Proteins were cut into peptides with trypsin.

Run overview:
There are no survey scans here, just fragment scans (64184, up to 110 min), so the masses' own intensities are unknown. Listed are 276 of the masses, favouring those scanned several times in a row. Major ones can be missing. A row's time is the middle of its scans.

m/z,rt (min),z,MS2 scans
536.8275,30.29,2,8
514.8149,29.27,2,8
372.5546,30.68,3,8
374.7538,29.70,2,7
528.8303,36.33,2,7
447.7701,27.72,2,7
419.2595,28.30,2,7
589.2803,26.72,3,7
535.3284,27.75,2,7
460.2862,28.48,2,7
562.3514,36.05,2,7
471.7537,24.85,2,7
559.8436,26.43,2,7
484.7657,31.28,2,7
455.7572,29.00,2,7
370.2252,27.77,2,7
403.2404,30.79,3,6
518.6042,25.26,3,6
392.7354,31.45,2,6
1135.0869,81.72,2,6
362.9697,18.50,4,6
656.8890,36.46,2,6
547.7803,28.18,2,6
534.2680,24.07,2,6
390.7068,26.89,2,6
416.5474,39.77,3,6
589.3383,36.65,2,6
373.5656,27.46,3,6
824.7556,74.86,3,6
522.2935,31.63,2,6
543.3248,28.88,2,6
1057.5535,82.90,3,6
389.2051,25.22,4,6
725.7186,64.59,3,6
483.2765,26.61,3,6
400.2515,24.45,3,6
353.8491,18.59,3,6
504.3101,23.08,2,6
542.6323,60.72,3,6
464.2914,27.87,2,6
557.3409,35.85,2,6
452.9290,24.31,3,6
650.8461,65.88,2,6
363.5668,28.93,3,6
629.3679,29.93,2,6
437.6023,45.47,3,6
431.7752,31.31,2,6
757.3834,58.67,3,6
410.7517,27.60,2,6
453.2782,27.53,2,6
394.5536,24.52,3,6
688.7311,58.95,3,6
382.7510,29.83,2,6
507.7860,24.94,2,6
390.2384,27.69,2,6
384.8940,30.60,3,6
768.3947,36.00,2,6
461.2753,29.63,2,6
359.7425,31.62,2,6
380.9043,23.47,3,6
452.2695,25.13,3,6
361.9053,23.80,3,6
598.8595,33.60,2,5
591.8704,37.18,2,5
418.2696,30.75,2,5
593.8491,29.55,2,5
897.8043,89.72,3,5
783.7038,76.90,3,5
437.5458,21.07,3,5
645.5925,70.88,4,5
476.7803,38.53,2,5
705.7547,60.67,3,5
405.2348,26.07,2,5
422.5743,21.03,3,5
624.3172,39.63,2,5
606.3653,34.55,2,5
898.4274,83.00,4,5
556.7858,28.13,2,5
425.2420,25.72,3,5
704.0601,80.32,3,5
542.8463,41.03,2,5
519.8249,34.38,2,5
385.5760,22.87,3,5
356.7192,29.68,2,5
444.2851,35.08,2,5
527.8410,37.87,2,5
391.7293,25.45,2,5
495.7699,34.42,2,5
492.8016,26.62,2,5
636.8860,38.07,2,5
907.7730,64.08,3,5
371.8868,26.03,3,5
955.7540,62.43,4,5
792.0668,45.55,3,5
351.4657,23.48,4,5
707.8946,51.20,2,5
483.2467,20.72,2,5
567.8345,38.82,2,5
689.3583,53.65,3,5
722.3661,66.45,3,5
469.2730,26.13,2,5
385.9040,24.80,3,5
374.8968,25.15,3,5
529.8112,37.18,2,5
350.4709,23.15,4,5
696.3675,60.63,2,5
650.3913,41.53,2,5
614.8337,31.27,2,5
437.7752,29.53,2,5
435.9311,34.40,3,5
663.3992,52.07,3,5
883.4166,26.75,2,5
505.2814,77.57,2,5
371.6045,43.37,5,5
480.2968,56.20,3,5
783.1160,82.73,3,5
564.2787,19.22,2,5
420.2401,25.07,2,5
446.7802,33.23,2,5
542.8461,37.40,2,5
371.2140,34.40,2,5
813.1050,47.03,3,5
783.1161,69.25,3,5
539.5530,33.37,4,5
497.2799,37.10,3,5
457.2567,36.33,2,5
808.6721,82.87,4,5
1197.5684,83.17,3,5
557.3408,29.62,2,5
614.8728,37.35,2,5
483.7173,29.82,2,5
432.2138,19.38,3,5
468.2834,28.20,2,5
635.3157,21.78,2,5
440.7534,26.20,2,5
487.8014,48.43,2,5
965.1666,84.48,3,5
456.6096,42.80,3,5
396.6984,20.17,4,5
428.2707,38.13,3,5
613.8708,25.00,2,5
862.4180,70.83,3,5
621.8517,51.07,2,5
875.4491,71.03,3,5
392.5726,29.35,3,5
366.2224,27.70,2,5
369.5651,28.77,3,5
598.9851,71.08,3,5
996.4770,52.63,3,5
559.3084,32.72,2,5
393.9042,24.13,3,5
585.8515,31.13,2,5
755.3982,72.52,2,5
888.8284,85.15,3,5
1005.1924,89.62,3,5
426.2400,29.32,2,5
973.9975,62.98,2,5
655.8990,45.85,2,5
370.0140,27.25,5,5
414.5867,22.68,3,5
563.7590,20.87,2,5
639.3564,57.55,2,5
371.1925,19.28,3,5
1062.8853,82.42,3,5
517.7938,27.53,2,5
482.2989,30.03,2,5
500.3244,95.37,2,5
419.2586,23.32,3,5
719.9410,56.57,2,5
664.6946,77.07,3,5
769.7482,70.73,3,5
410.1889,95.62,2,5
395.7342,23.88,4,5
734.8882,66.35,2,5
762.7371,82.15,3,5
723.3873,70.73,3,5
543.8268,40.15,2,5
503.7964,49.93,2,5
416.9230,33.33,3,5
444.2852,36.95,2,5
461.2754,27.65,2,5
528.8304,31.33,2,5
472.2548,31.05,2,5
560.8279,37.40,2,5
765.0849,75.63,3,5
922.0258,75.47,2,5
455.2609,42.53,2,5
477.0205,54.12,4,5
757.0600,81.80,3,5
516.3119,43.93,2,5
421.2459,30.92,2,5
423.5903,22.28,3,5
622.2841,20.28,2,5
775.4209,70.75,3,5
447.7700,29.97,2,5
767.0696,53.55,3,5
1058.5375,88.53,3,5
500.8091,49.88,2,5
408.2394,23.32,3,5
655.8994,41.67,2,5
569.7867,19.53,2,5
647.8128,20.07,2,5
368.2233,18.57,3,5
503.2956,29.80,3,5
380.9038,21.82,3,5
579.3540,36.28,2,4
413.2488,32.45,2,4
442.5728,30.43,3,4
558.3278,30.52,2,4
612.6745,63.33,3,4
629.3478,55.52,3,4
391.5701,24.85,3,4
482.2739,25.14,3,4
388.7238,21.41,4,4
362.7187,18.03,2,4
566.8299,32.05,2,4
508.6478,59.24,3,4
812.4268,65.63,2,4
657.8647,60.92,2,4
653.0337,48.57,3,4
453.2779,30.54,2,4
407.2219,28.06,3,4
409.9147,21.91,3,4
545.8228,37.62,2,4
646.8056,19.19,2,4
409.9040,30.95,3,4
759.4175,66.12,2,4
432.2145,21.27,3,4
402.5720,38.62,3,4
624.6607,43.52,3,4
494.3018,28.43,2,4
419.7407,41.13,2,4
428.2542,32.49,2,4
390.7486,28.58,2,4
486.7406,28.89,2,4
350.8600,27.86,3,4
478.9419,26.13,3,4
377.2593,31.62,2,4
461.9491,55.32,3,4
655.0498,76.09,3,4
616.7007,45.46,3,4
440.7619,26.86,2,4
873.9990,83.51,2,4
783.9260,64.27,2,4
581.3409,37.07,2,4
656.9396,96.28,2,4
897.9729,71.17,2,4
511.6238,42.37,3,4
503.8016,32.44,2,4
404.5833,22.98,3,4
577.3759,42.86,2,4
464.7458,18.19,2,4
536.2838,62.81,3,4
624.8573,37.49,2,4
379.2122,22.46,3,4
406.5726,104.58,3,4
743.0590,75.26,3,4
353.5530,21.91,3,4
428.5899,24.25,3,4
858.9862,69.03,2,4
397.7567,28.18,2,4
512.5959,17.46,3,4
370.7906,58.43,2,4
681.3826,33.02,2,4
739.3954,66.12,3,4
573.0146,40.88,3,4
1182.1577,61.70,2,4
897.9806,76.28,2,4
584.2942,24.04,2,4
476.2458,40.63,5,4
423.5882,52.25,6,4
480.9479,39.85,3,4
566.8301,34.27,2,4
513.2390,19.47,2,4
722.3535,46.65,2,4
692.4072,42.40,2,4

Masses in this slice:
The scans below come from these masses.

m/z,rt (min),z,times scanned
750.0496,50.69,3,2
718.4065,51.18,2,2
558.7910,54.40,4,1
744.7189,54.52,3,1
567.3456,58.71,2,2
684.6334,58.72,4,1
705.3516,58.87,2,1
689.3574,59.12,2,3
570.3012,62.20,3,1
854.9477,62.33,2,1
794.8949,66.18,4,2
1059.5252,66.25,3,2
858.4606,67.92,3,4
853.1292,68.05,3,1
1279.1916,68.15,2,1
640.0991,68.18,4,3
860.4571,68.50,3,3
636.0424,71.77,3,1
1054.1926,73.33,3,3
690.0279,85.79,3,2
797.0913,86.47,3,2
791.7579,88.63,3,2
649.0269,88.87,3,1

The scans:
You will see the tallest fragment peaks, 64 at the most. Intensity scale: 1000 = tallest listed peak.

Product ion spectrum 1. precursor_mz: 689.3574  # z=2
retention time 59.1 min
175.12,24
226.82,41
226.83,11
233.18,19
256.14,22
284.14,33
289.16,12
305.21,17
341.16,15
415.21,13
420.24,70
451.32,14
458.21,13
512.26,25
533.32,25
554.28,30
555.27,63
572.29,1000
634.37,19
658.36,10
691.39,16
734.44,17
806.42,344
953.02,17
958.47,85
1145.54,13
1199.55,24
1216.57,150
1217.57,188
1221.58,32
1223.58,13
What it could be:
1. [+304.2071]-DLTGDPWGGR 0.99
Fragment matches:
* 175.12 = y1
* 256.14 = internal PW-CO
* 284.14 = internal PW
* 289.16 = y3
* 305.21 = tag ion
* 341.16 = internal PWG
* 420.24 = b1
* 458.21 = y4-NH3
* 533.32 = b2
* 555.27 = y5-NH3
* 572.29 = y5
* 634.37 = b3
* 691.39 = b4
* 806.42 = b5
* 958.47 = y9

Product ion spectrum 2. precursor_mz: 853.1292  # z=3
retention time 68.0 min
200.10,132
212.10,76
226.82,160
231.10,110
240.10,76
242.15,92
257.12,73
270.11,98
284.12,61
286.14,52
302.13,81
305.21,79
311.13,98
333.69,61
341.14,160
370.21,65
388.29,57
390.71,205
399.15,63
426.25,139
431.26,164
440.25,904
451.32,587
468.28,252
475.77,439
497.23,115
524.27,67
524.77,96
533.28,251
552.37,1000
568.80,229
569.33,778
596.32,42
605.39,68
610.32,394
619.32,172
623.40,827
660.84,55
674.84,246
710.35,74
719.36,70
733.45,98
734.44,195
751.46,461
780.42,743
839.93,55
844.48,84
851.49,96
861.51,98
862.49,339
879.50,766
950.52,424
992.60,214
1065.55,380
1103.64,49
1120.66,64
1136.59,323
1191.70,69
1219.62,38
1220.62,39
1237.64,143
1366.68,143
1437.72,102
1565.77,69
What it could be:
1. [+304.2071]-YTPNVADATEAQIQQATK[+304.2071] 0.99
Fragment matches:
* 200.10 = internal AQ
* 212.10 = internal PN
* 231.10 = internal TE
* 242.15 = internal QI
* 257.12 = internal QQ
* 284.12 = internal ATE-H2O
* 286.14 = internal VAD
* 302.13 = internal ATE
* 305.21 = tag ion
* 370.21 = internal QIQ
* 431.26 = y5-H2O 2+
* 451.32 = y1
* 468.28 = b1
* 497.23 = internal PNVAD
* 552.37 = y2
* 569.33 = b2
* 605.39 = y3-H2O
* 623.40 = y3
* 733.45 = y4-H2O
* 734.44 = y4-NH3
* 751.46 = y4
* 780.42 = b4
* 861.51 = y5-H2O
* 862.49 = y5-NH3
* 950.52 = b6
* 992.60 = y6
* 1065.55 = b7
* 1103.64 = y7-NH3
* 1120.66 = y7
* 1136.59 = b8
* 1191.70 = y8
* 1219.62 = b9-H2O
* 1220.62 = b9-NH3
* 1237.64 = b9
* 1366.68 = b10
* 1437.72 = b11
* 1565.77 = b12

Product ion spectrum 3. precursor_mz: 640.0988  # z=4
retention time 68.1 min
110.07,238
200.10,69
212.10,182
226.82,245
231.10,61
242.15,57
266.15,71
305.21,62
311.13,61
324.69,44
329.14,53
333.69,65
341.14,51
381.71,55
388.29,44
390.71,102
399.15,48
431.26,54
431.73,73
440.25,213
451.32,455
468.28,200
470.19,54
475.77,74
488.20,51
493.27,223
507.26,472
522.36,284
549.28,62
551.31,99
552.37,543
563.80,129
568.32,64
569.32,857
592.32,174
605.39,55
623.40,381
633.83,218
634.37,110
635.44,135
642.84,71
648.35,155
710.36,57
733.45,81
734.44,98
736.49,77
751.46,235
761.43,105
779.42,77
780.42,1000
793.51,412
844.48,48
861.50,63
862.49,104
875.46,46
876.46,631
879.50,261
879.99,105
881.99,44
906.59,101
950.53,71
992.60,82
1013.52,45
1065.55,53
The same neutral mass as scan 2, in a different charge state and at about the same time. Recurring here: scan 2's b4, b6, b7, y1, y2, y3, y4 and y6.
What it could be:
1. [+304.2071]-YTPNVADATEAQIQQATK[+304.2071] 0.99
Fragment matches:
* 200.10 = internal AQ
* 212.10 = internal PN
* 231.10 = internal TE
* 242.15 = internal QI
* 305.21 = tag ion
* 311.13 = internal EAQ-H2O
* 329.14 = internal EAQ
* 431.26 = y5-H2O 2+
* 451.32 = y1
* 468.28 = b1
* 551.31 = b2-H2O
* 552.37 = y2
* 569.32 = b2
* 605.39 = y3-H2O
* 623.40 = y3
* 733.45 = y4-H2O
* 734.44 = y4-NH3
* 751.46 = y4
* 780.42 = b4
* 861.50 = y5-H2O
* 862.49 = y5-NH3
* 950.53 = b6
* 992.60 = y6
* 1065.55 = b7
Apparently also in the isolation window: [+304.2071]-DEVIDHLGTIAK[+304.2071] [z=3] - y2 522.36, b2 549.28, y3 635.44, b3 648.35, y4 736.49, b4 761.43, y5 793.51, b5 876.46, y6 906.59, b6 1013.52

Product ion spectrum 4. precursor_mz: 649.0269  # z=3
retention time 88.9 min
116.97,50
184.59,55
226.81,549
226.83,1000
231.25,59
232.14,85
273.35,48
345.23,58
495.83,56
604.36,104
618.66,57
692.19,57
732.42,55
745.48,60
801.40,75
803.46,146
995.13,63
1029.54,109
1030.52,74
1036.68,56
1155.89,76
What it could be:
1. [+304.2071]-EVAQAIGQLEQELGR 0.90
Fragment matches:
* 232.14 = y2
* 345.23 = y3
* 604.36 = b3
* 732.42 = b4
* 803.46 = b5
* 1029.54 = y9

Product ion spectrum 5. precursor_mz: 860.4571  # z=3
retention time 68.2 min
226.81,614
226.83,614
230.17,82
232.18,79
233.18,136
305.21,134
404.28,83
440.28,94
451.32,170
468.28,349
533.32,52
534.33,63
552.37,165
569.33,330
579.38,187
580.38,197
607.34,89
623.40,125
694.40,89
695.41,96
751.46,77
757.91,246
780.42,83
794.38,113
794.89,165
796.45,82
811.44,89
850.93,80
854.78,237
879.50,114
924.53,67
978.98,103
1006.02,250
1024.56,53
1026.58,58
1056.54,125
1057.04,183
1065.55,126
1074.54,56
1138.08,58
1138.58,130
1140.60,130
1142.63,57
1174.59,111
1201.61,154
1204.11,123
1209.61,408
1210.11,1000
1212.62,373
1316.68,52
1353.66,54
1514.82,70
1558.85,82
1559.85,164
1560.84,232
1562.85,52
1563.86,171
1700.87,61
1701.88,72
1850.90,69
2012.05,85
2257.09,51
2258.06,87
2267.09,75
What it could be: unidentified

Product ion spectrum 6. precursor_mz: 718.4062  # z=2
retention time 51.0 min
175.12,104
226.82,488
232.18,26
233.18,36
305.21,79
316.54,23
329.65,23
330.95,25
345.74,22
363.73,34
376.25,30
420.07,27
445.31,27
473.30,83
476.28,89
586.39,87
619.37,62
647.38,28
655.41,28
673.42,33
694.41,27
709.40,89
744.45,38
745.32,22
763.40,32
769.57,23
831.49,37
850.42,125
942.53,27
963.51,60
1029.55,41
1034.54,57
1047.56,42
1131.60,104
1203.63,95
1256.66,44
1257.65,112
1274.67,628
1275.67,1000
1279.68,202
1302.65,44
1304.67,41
What it could be:
1. [+304.2071]-PAISASESITR 0.99
Fragment matches:
* 175.12 = y1
* 305.21 = tag ion
* 445.31 = a2
* 473.30 = b2
* 476.28 = y4
* 586.39 = b3
* 655.41 = b4-H2O
* 673.42 = b4
* 709.40 = prec-H2O 2+
* 744.45 = b5
* 763.40 = y7
* 831.49 = b6
* 850.42 = y8
* 942.53 = b7-H2O
* 963.51 = y9
* 1029.55 = b8-H2O
* 1034.54 = y10
* 1047.56 = b8

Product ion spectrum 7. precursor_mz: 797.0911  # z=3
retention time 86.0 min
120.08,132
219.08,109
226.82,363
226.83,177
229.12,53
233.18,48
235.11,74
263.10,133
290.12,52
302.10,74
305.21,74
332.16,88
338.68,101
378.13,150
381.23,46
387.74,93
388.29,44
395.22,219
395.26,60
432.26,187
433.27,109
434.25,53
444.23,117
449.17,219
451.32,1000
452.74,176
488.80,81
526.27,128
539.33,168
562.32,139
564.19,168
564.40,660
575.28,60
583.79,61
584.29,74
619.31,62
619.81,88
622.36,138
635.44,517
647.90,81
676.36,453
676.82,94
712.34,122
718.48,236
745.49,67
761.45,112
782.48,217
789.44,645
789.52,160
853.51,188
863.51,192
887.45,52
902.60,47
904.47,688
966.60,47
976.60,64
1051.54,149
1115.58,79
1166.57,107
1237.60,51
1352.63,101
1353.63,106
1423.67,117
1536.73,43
What it could be:
1. [+304.2071]-QQ[+0.9840]NIDFDADALAM[+15.9949]ALK[+304.2071] 0.85
2. [+304.2071]-Q[+0.9840]QNIDFDADALAM[+15.9949]ALK[+304.2071] 0.10
The fragments leave the site open.
Fragment matches for the first candidate:
* 120.08 = imm(F)
* 219.08 = internal AM[+15.9949]
* 229.12 = internal ID
* 235.11 = internal DF-CO
* 263.10 = internal DF
* 290.12 = internal AM[+15.9949]A
* 302.10 = internal DAD
* 305.21 = tag ion
* 332.16 = internal LAM[+15.9949]
* 378.13 = internal DFD
* 433.27 = b1
* 449.17 = internal DFDA
* 451.32 = y1
* 562.32 = b2
* 564.40 = y2
* 635.44 = y3
* 676.36 = b3
* 718.48 = y4-CH4SO
* 761.45 = a4
* 782.48 = y4
* 789.44 = b4
* 789.52 = y5-CH4SO
* 853.51 = y5
* 887.45 = b5-NH3
* 902.60 = y6-CH4SO
* 904.47 = b5
* 966.60 = y6
* 1051.54 = b6
* 1166.57 = b7
* 1237.60 = b8
* 1352.63 = b9
* 1353.63 = b9 isotope
* 1423.67 = b10

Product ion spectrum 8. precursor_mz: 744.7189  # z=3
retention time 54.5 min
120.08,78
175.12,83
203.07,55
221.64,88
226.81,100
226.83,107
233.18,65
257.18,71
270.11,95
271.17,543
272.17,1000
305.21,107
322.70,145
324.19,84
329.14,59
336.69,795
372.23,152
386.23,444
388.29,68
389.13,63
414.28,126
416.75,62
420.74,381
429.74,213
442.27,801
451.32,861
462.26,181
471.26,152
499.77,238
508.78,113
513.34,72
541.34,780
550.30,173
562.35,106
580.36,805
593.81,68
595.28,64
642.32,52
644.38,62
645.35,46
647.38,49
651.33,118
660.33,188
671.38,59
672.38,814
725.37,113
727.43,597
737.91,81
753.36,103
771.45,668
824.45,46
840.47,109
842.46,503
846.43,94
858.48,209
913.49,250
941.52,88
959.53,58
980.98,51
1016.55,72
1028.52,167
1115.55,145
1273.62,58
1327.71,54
What it could be:
1. [+304.2071]-HVMVSTGTSDADFEK[+304.2071] 0.99
Fragment matches:
* 120.08 = imm(F)
* 203.07 = internal SD
* 221.64 = b1 2+
* 271.17 = b2 2+
* 305.21 = tag ion
* 336.69 = b3 2+
* 386.23 = b4 2+
* 389.13 = internal SDAD
* 414.28 = a1
* 420.74 = b5-H2O 2+
* 429.74 = b5 2+
* 442.27 = b1
* 451.32 = y1
* 471.26 = b6-H2O 2+
* 499.77 = b7-H2O 2+
* 508.78 = b7 2+
* 513.34 = a2
* 541.34 = b2
* 550.30 = b8-H2O 2+
* 562.35 = y2-H2O
* 580.36 = y2
* 593.81 = b9-H2O 2+
* 644.38 = a3
* 651.33 = b10-H2O 2+
* 660.33 = b10 2+
* 672.38 = b3
* 727.43 = y3
* 753.36 = b12 2+
* 771.45 = b4
* 824.45 = y4-H2O
* 840.47 = b5-H2O
* 842.46 = y4
* 858.48 = b5
* 913.49 = y5
* 941.52 = b6-H2O
* 959.53 = b6
* 1016.55 = b7
* 1028.52 = y6
* 1115.55 = y7
* 1273.62 = y9

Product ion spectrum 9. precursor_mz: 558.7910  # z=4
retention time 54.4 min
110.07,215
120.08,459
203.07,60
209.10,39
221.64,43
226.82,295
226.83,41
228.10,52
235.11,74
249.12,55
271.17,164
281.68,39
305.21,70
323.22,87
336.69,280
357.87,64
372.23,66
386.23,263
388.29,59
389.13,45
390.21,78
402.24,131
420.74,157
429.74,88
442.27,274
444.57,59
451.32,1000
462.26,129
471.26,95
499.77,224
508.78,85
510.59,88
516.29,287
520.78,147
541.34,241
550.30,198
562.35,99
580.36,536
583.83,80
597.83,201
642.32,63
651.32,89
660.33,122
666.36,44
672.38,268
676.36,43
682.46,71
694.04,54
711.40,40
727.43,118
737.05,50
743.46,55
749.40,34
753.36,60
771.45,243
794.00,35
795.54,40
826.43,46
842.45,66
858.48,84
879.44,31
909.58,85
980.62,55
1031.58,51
Same neutral mass as scan 8, in a different charge state and at about the same time. The peaks in common include that scan's b5 2+, b7 2+, b10 2+, b12 2+, y1, y2, y3 and y4.
What it could be:
1. [+304.2071]-HVMVSTGTSDADFEK[+304.2071] 0.99
Fragment matches:
* 110.07 = imm(H)
* 120.08 = imm(F)
* 203.07 = internal SD
* 221.64 = b1 2+
* 271.17 = b2 2+
* 281.68 = y2-H2O 2+
* 305.21 = tag ion
* 336.69 = b3 2+
* 386.23 = b4 2+
* 389.13 = internal SDAD
* 420.74 = b5-H2O 2+
* 429.74 = b5 2+
* 442.27 = b1
* 451.32 = y1
* 471.26 = b6-H2O 2+
* 499.77 = b7-H2O 2+
* 508.78 = b7 2+
* 541.34 = b2
* 550.30 = b8-H2O 2+
* 562.35 = y2-H2O
* 580.36 = y2
* 651.32 = b10-H2O 2+
* 660.33 = b10 2+
* 672.38 = b3
* 727.43 = y3
* 743.46 = a4
* 753.36 = b12 2+
* 771.45 = b4
* 842.45 = y4
* 858.48 = b5

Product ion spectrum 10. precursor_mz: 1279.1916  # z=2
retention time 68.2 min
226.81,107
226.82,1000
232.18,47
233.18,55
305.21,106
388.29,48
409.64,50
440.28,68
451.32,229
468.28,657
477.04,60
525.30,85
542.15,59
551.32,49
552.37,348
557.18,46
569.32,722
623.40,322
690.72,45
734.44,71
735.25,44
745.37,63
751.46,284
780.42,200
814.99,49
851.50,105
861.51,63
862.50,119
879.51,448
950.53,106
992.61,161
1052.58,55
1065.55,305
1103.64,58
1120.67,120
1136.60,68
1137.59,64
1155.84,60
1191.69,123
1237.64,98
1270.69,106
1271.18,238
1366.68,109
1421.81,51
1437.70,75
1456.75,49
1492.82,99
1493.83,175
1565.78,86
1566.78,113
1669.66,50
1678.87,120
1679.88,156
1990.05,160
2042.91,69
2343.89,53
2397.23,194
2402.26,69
Same neutral mass as scan 3, in a different charge state and at about the same time. The peaks in common include scan 3's b4, b6, b7, y1, y2, y3, y4 and y6.
What it could be:
1. [+304.2071]-YTPNVADATEAQIQQATK[+304.2071] 0.99
Fragment matches:
* 305.21 = tag ion
* 440.28 = a1
* 451.32 = y1
* 468.28 = b1
* 551.32 = b2-H2O
* 552.37 = y2
* 569.32 = b2
* 623.40 = y3
* 734.44 = y4-NH3
* 751.46 = y4
* 780.42 = b4
* 861.51 = y5-H2O
* 862.50 = y5-NH3
* 950.53 = b6
* 992.61 = y6
* 1065.55 = b7
* 1103.64 = y7-NH3
* 1120.67 = y7
* 1136.60 = b8
* 1191.69 = y8
* 1237.64 = b9
* 1270.69 = prec-NH3 2+
* 1366.68 = b10
* 1421.81 = y10
* 1437.70 = b11
* 1492.82 = y11
* 1493.83 = y11 isotope
* 1565.78 = b12
* 1566.78 = b12 isotope
* 1678.87 = b13
* 1679.88 = b13 isotope

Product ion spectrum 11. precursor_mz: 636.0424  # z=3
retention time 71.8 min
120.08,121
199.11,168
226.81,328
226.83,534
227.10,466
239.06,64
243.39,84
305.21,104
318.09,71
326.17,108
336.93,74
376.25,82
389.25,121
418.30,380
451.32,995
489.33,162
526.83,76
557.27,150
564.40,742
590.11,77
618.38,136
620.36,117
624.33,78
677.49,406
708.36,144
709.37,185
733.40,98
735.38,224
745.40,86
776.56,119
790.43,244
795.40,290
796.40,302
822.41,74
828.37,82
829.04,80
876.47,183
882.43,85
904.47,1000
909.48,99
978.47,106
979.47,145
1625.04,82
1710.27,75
What it could be:
1. [+304.2071]-IAEDGDPQVLIK[+304.2071] 0.99
Fragment matches:
* 305.21 = tag ion
* 418.30 = b1
* 451.32 = y1
* 489.33 = b2
* 564.40 = y2
* 618.38 = b3
* 677.49 = y3
* 733.40 = b4
* 776.56 = y4
* 790.43 = b5
Apparently also in the isolation window: [+304.2071]-LSDDSSSLSGFDLTR [z=3] - y3 389.25, b3 620.36, y6 708.36, b4 735.38, y7 795.40, b5 822.41

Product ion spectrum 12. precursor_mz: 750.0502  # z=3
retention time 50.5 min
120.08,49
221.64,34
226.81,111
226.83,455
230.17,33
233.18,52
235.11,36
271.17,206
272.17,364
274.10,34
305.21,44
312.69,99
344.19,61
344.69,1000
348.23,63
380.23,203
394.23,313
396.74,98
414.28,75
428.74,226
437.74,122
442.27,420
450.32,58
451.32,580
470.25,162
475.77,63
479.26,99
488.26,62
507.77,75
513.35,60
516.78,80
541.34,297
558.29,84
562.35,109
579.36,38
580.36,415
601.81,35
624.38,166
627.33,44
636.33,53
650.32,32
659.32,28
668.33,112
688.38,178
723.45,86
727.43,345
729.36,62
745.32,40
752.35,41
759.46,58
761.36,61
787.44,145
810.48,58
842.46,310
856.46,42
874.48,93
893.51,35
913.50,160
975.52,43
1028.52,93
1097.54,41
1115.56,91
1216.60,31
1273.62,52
Against scan 9, the neutral mass is about 15.99 Da heavier. Shared peaks include that scan's b1, b1 2+, b2, b2 2+, y1, y2, y3 and y4. Shifted by that mass, divided by the ion's charge: scan 9's b3 to 688.38, b3 2+ to 344.69, b4 to 787.44, b4 2+ to 394.23, b5 to 874.48.
What it could be:
1. [+304.2071]-HVM[+15.9949]VSTGTSDADFEK[+304.2071] 0.99
Fragment matches:
* 120.08 = imm(F)
* 221.64 = b1 2+
* 271.17 = b2 2+
* 274.10 = internal SDA
* 305.21 = tag ion
* 344.69 = b3 2+
* 394.23 = b4 2+
* 414.28 = a1
* 428.74 = b5-H2O 2+
* 437.74 = b5 2+
* 442.27 = b1
* 451.32 = y1
* 479.26 = b6-H2O 2+
* 488.26 = b6 2+
* 507.77 = b7-H2O 2+
* 513.35 = a2
* 516.78 = b7 2+
* 541.34 = b2
* 558.29 = b8-H2O 2+
* 562.35 = y2-H2O
* 580.36 = y2
* 601.81 = b9-H2O 2+
* 624.38 = b3-CH4SO
* 659.32 = b10-H2O 2+
* 668.33 = b10 2+
* 688.38 = b3
* 723.45 = b4-CH4SO
* 727.43 = y3
* 752.35 = b12-H2O 2+
* 761.36 = b12 2+
* 787.44 = b4
* 810.48 = b5-CH4SO
* 842.46 = y4
* 856.46 = b5-H2O
* 874.48 = b5
* 913.50 = y5
* 975.52 = b6
* 1028.52 = y6
* 1097.54 = y7-H2O
* 1115.56 = y7
* 1216.60 = y8
* 1273.62 = y9

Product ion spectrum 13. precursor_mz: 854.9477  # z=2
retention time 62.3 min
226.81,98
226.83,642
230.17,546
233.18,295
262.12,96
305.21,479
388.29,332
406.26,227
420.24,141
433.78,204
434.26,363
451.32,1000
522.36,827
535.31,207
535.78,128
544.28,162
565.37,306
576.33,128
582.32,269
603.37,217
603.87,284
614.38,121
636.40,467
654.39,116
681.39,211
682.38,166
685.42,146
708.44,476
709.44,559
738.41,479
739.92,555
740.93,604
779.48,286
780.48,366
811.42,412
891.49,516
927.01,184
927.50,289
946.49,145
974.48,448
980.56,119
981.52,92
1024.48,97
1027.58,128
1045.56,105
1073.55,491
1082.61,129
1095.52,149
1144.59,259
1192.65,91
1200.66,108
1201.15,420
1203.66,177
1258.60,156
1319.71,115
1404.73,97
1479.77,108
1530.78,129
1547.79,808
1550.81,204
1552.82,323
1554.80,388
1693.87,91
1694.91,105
What it could be:
1. [+304.2071]-DGVEMGMAYK[+304.2071] 0.90
Fragment matches:
* 305.21 = tag ion
* 420.24 = b1
* 451.32 = y1
* 576.33 = b3
* 614.38 = y2
* 685.42 = y3
* 1024.48 = b7
* 1095.52 = b8
Apparently also in the isolation window: [+304.2071]-TEFEYVANK[+304.2071] [z=2] - b2 535.31, y2 565.37, y3 636.40, b3 682.38, b4 811.42, b5 974.48, y6 1027.58, b6 1073.55, b7 1144.59

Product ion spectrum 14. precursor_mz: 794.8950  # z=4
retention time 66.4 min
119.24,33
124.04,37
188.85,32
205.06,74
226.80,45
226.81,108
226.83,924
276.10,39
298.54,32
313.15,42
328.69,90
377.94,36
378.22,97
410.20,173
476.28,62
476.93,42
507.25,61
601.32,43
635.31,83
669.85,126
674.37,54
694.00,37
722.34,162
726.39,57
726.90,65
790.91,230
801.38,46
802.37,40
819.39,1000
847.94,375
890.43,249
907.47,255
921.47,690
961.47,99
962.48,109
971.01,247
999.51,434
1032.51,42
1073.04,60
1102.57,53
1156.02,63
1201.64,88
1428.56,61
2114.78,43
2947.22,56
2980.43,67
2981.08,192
What it could be:
1. [+304.2071]-GNPTVEAEVHLEGGFVGM[+15.9949]AAAPSGASTGSR 0.99
Fragment matches:
* 205.06 = internal GM[+15.9949]
* 276.10 = internal GM[+15.9949]A
* 313.15 = internal NPT
* 410.20 = y9 2+
* 476.28 = b2
* 507.25 = y5
* 635.31 = y7
* 669.85 = b10 2+
* 674.37 = b4
* 722.34 = y8
* 726.39 = b11 2+
* 726.90 = b11 2+ isotope
* 790.91 = b12 2+
* 801.38 = y9-H2O
* 802.37 = y9-NH3
* 819.39 = y9
* 847.94 = b14 2+
* 890.43 = y10
* 921.47 = b15 2+
* 961.47 = y11
* 962.48 = y11 isotope
* 971.01 = b16 2+
* 999.51 = b17 2+
* 1032.51 = y12
* 1102.57 = b8
* 1201.64 = b9

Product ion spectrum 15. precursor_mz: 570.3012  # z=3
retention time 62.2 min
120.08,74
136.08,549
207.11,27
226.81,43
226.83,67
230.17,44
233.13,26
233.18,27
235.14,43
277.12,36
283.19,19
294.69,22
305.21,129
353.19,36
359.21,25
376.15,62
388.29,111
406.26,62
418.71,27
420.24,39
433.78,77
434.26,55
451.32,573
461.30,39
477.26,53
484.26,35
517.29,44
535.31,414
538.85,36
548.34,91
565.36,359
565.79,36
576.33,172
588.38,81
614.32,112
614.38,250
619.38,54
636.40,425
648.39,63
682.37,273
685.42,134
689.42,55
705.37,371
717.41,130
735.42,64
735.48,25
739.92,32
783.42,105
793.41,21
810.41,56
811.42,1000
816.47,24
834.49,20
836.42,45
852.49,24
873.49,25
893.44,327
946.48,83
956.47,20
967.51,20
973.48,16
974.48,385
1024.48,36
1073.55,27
The same neutral mass as scan 13, at another charge and at about the same time. Recurring here: scan 13's b1, b3, b7, y1, y2 and y3.
What it could be:
1. [+304.2071]-DGVEMGMAYK[+304.2071] 0.99
Fragment matches:
* 136.08 = imm(Y)
* 305.21 = tag ion
* 420.24 = b1
* 451.32 = y1
* 477.26 = b2
* 548.34 = a3
* 576.33 = b3
* 614.38 = y2
* 685.42 = y3
* 705.37 = b4
* 816.47 = y4
* 836.42 = b5
* 873.49 = y5
* 893.44 = b6
* 1024.48 = b7
Apparently also in the isolation window: [+304.2071]-TEFEYVANK[+304.2071] [z=3] - b2 535.31, y2 565.36, y3 636.40, b3 682.37, b4 811.42, b5 974.48, b6 1073.55

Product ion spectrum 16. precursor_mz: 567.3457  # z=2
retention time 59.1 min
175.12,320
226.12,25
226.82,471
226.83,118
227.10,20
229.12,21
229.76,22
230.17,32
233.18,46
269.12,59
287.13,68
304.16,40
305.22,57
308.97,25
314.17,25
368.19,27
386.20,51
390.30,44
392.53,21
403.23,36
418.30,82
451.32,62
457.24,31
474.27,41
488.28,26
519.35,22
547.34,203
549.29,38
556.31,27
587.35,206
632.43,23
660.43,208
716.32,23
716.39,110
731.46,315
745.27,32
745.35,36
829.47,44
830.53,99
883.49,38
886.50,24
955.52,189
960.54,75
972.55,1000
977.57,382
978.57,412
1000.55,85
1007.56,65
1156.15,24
What it could be:
1. [+304.2071]-IQ[+0.9840]IAVER 0.99
Fragment matches:
* 175.12 = y1
* 287.13 = y2-NH3
* 304.16 = y2
* 305.22 = tag ion
* 314.17 = internal Q[+0.9840]IA
* 386.20 = y3-NH3
* 390.30 = a1
* 403.23 = y3
* 418.30 = b1
* 457.24 = y4-NH3
* 474.27 = y4
* 547.34 = b2
* 587.35 = y5
* 632.43 = a3
* 660.43 = b3
* 716.39 = y6
* 731.46 = b4
* 830.53 = b5

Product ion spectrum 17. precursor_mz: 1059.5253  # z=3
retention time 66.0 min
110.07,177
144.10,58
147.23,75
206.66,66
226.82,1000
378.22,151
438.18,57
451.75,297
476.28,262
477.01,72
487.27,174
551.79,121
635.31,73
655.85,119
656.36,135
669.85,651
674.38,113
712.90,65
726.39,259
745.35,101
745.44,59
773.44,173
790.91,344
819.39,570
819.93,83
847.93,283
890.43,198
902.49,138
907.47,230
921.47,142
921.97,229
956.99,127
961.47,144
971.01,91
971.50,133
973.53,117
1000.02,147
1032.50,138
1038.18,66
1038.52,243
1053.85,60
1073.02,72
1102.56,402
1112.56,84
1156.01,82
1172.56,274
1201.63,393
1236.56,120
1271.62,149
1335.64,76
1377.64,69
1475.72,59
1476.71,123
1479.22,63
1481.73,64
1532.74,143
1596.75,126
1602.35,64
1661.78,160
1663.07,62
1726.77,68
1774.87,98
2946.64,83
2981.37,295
The same neutral mass as scan 14, at another charge and at about the same time. Shared peaks include that scan's b14 2+, b15 2+, b16 2+, y7, y9, y10, y11 and y12.
What it could be:
1. [+304.2071]-GNPTVEAEVHLEGGFVGM[+15.9949]AAAPSGASTGSR 0.99
Fragment matches:
* 110.07 = imm(H)
* 476.28 = b2
* 635.31 = y7
* 656.36 = b4-H2O
* 669.85 = b10 2+
* 674.38 = b4
* 726.39 = b11 2+
* 773.44 = b5
* 790.91 = b12 2+
* 819.39 = y9
* 847.93 = b14 2+
* 890.43 = y10
* 902.49 = b6
* 921.47 = b15 2+
* 921.97 = b15 2+ isotope
* 961.47 = y11
* 971.01 = b16 2+
* 973.53 = b7
* 1032.50 = y12
* 1053.85 = prec-NH3 3+
* 1073.02 = b18 2+
* 1102.56 = b8
* 1172.56 = y14-CH4SO
* 1201.63 = b9
* 1236.56 = y14
* 1271.62 = b23 2+
* 1335.64 = y15
* 1475.72 = y17-CH4SO
* 1532.74 = y18-CH4SO
* 1596.75 = y18
* 1661.78 = y19-CH4SO
* 1774.87 = y20-CH4SO

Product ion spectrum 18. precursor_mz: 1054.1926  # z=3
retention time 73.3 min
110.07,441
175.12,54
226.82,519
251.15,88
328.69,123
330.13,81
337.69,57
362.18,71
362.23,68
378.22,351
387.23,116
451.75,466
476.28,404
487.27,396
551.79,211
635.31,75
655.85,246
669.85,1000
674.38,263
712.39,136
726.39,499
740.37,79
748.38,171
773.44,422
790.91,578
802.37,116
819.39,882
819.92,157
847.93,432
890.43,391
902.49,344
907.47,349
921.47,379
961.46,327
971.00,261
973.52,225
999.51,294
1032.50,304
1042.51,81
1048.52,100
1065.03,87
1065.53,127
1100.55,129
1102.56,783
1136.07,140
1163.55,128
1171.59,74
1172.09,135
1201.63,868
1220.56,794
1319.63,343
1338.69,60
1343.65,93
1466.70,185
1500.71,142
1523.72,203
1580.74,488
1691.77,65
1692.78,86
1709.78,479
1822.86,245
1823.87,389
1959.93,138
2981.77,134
Against scan 14, this peptide measures about 15.99 Da lighter. Recurring here: scan 14's b15 2+, b16 2+, b17 2+, y7, y9, y10, y11 and y12.
What it could be:
1. [+304.2071]-GNPTVEAEVHLEGGFVGMAAAPSGASTGSR 0.99
Fragment matches:
* 110.07 = imm(H)
* 175.12 = y1
* 251.15 = internal HL
* 330.13 = internal EAE
* 362.23 = b1
* 476.28 = b2
* 635.31 = y7
* 669.85 = b10 2+
* 674.38 = b4
* 726.39 = b11 2+
* 773.44 = b5
* 790.91 = b12 2+
* 802.37 = y9-NH3
* 819.39 = y9
* 847.93 = b14 2+
* 890.43 = y10
* 902.49 = b6
* 921.47 = b15 2+
* 961.46 = y11
* 971.00 = b16 2+
* 973.52 = b7
* 999.51 = b17 2+
* 1032.50 = y12
* 1048.52 = prec-NH3 3+
* 1065.03 = b18 2+
* 1065.53 = b18 2+ isotope
* 1100.55 = b19 2+
* 1102.56 = b8
* 1136.07 = b20 2+
* 1163.55 = y13
* 1171.59 = b21 2+
* 1172.09 = b21 2+ isotope
* 1201.63 = b9
* 1220.56 = y14
* 1319.63 = y15
* 1338.69 = b10
* 1466.70 = y16
* 1523.72 = y17
* 1580.74 = y18
* 1691.77 = y19-H2O
* 1692.78 = y19-H2O isotope
* 1709.78 = y19
* 1822.86 = y20
* 1823.87 = y20 isotope
* 1959.93 = y21

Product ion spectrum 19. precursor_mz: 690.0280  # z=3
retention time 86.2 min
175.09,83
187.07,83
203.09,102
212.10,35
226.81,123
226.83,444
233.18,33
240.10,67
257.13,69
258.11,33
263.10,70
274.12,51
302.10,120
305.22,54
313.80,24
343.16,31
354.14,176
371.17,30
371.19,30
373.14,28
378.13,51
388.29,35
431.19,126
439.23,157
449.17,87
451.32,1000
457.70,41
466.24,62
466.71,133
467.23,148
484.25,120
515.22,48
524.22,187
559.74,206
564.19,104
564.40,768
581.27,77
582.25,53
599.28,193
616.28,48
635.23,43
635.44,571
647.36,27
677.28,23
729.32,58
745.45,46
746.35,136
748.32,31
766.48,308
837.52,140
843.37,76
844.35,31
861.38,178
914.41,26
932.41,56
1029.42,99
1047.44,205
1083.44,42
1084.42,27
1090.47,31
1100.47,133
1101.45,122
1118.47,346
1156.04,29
Against scan 7, this peptide measures about 321.19 Da lighter. The peaks in common include that scan's y1, y2 and y3.
What it could be:
1. QQNIDFDADALAMALK[+304.2071] 0.99
Fragment matches:
* 175.09 = internal AM-CO
* 187.07 = internal DA
* 203.09 = internal AM
* 240.10 = b2-NH3
* 257.13 = b2
* 258.11 = internal ADA
* 263.10 = internal DF
* 274.12 = internal AMA
* 302.10 = internal DAD
* 305.22 = tag ion
* 343.16 = internal NID
* 354.14 = b3-NH3
* 371.17 = b3
* 371.19 = internal ADAL
* 373.14 = internal DADA
* 378.13 = internal DFD
* 449.17 = internal DFDA
* 451.32 = y1
* 466.24 = b4-H2O
* 467.23 = b4-NH3
* 484.25 = b4
* 564.40 = y2
* 581.27 = b5-H2O
* 582.25 = b5-NH3
* 599.28 = b5
* 635.44 = y3
* 729.32 = b6-NH3
* 746.35 = b6
* 766.48 = y4
* 837.52 = y5
* 843.37 = b7-H2O
* 844.35 = b7-NH3
* 861.38 = b7
* 932.41 = b8
* 1029.42 = b9-H2O
* 1047.44 = b9
* 1100.47 = b10-H2O
* 1101.45 = b10-NH3
* 1118.47 = b10

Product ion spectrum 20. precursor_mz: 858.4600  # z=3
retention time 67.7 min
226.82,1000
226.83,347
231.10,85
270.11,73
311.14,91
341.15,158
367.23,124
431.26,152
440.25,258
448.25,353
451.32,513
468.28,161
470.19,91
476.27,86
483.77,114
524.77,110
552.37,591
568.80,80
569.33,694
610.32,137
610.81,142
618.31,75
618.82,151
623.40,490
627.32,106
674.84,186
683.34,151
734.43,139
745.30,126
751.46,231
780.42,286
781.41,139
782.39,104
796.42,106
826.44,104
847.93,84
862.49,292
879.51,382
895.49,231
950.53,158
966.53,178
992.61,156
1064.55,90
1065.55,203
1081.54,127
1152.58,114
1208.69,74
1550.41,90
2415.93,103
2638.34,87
Compared with scan 10, the neutral mass is about 15.99 Da heavier. Shared peaks include scan 10's b1, b2, y1, y2, y3, y4 and y6. Moved by the same mass: that scan's b4 to 796.42, b6 to 966.53, b7 to 1081.54, b8 to 1152.58.
What it could be:
1. [+304.2071]-YTP[+15.9949]NVADATEAQIQQATK[+304.2071] 0.70
2. anything else 0.30
Fragment matches:
* 231.10 = internal TE
* 367.23 = y4-H2O 2+
* 431.26 = y5-H2O 2+
* 451.32 = y1
* 468.28 = b1
* 552.37 = y2
* 569.33 = b2
* 623.40 = y3
* 734.43 = y4-NH3
* 751.46 = y4
* 796.42 = b4
* 862.49 = y5-NH3
* 879.51 = y5
* 895.49 = b5
* 966.53 = b6
* 992.61 = y6
* 1081.54 = b7
* 1152.58 = b8

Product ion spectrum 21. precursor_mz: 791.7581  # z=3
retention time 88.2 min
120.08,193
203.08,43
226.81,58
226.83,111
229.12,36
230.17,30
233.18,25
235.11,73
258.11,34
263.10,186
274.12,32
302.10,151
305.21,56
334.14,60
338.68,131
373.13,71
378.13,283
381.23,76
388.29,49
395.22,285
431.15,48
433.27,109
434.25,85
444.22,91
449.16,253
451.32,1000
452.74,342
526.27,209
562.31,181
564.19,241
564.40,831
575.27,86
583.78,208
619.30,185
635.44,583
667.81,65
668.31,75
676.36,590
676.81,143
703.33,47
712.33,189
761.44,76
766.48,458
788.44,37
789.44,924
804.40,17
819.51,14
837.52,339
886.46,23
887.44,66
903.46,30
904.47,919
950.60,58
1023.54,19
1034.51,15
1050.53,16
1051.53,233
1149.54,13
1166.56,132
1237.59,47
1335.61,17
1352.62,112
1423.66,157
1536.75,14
Relative to scan 7, this peptide measures about 16.00 Da lighter. The peaks in common include that scan's b6, b7, b8, b9, b10, y1, y2 and y3. Moved by the same mass: that scan's y4 to 766.48, y5 to 837.52, y6 to 950.60.
What it could be:
1. [+304.2071]-QQ[+0.9840]NIDFDADALAMALK[+304.2071] 0.90
Fragment matches:
* 120.08 = imm(F)
* 203.08 = internal AM
* 229.12 = internal ID
* 235.11 = internal DF-CO
* 258.11 = internal ADA
* 263.10 = internal DF
* 274.12 = internal AMA
* 302.10 = internal DAD
* 305.21 = tag ion
* 334.14 = internal FDA
* 373.13 = internal DADA
* 378.13 = internal DFD
* 433.27 = b1
* 449.16 = internal DFDA
* 451.32 = y1
* 562.31 = b2
* 564.40 = y2
* 635.44 = y3
* 676.36 = b3
* 761.44 = a4
* 766.48 = y4
* 789.44 = b4
* 837.52 = y5
* 886.46 = b5-H2O
* 887.44 = b5-NH3
* 904.47 = b5
* 950.60 = y6
* 1023.54 = a6
* 1034.51 = b6-NH3
* 1051.53 = b6
* 1149.54 = b7-NH3
* 1166.56 = b7
* 1237.59 = b8
* 1352.62 = b9
* 1423.66 = b10
* 1536.75 = b11

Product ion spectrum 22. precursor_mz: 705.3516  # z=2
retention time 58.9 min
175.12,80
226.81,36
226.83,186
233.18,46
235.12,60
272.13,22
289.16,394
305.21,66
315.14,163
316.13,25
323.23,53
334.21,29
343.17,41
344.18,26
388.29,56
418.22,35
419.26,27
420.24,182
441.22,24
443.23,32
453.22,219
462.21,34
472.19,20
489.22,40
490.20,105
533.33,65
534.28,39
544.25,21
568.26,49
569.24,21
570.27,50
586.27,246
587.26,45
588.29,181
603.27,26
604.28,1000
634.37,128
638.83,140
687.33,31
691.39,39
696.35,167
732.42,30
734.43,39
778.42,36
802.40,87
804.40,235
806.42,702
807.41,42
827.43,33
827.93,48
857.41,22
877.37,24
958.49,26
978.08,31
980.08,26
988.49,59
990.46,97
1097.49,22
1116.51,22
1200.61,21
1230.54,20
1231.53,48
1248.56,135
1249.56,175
Compared with scan 1, this peptide measures about 31.99 Da heavier. Recurring here: that scan's b1, b2, b3, b4, b5, y1 and y3. Shifted by that mass: scan 1's y5 to 604.28, y9 to 990.46.
What it could be:
1. [+304.2071]-DLTGDPW[+31.9898]GGR 0.90
Fragment matches:
* 175.12 = y1
* 272.13 = y3-NH3
* 289.16 = y3
* 305.21 = tag ion
* 316.13 = internal PW[+31.9898]
* 420.24 = b1
* 489.22 = y4-H2O
* 490.20 = y4-NH3
* 533.33 = b2
* 587.26 = y5-NH3
* 604.28 = y5
* 634.37 = b3
* 691.39 = b4
* 696.35 = prec-H2O 2+
* 778.42 = a5
* 806.42 = b5
* 877.37 = y8
* 990.46 = y9

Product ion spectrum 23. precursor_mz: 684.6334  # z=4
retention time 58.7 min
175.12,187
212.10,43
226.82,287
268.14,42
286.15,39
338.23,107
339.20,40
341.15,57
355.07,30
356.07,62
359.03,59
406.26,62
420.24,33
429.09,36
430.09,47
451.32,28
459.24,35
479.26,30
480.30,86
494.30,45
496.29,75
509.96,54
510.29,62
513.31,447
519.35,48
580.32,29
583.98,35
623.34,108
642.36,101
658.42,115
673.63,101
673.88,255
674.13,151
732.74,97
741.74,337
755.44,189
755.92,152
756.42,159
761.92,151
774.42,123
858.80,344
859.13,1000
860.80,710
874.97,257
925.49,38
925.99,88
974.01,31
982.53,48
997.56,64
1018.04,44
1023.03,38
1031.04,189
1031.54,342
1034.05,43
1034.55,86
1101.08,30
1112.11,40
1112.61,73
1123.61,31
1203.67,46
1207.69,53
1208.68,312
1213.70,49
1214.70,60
What it could be:
1. [+304.2071]-TIRPNTPESARPNEILEPLQR 0.99
Fragment matches:
* 175.12 = y1
* 212.10 = internal PN
* 286.15 = y2-NH3
* 338.23 = b3 2+
* 339.20 = internal PLQ
* 341.15 = internal PNE
* 406.26 = b1
* 494.30 = b6 2+
* 496.29 = y4-NH3
* 509.96 = b11 3+
* 510.29 = b11 3+ isotope
* 513.31 = y4
* 519.35 = b2
* 580.32 = b13 3+
* 623.34 = b14 3+
* 642.36 = y5
* 658.42 = b3-NH3
* 673.88 = y11-H2O 2+
* 741.74 = b17 3+
* 755.44 = y6
* 755.92 = b11-NH3 2+
* 756.42 = b11-NH3 2+ isotope
* 761.92 = y13 2+
* 874.97 = y15 2+
* 925.49 = y16 2+
* 925.99 = b14-NH3 2+
* 997.56 = y8
* 1031.04 = y18 2+
* 1031.54 = y18 2+ isotope
* 1112.11 = b17 2+
* 1112.61 = b17 2+ isotope

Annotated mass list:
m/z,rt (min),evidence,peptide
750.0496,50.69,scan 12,[+304.2071]-HVM[+15.9949]VSTGTSDADFEK[+304.2071]
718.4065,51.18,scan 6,[+304.2071]-PAISASESITR
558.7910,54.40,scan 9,[+304.2071]-HVMVSTGTSDADFEK[+304.2071]
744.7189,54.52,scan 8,[+304.2071]-HVMVSTGTSDADFEK[+304.2071]
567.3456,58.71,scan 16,[+304.2071]-IQ[+0.9840]IAVER
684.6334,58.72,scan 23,[+304.2071]-TIRPNTPESARPNEILEPLQR
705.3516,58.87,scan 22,[+304.2071]-DLTGDPW[+31.9898]GGR
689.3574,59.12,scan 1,[+304.2071]-DLTGDPWGGR
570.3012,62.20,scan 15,[+304.2071]-DGVEMGMAYK[+304.2071]
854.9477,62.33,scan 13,[+304.2071]-DGVEMGMAYK[+304.2071]
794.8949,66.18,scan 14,[+304.2071]-GNPTVEAEVHLEGGFVGM[+15.9949]AAAPSGASTGSR
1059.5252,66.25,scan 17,[+304.2071]-GNPTVEAEVHLEGGFVGM[+15.9949]AAAPSGASTGSR
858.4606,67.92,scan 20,[+304.2071]-YTP[+15.9949]NVADATEAQIQQATK[+304.2071] (uncertain)
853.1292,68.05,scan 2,[+304.2071]-YTPNVADATEAQIQQATK[+304.2071]
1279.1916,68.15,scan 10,[+304.2071]-YTPNVADATEAQIQQATK[+304.2071]
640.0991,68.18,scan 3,[+304.2071]-YTPNVADATEAQIQQATK[+304.2071]
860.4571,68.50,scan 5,unassigned
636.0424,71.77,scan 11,[+304.2071]-IAEDGDPQVLIK[+304.2071]
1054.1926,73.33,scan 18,[+304.2071]-GNPTVEAEVHLEGGFVGMAAAPSGASTGSR
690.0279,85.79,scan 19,QQNIDFDADALAMALK[+304.2071]
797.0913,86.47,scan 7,[+304.2071]-QQ[+0.9840]NIDFDADALAM[+15.9949]ALK[+304.2071] (site uncertain)
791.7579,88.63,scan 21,[+304.2071]-QQ[+0.9840]NIDFDADALAMALK[+304.2071]
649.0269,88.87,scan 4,[+304.2071]-EVAQAIGQLEQELGR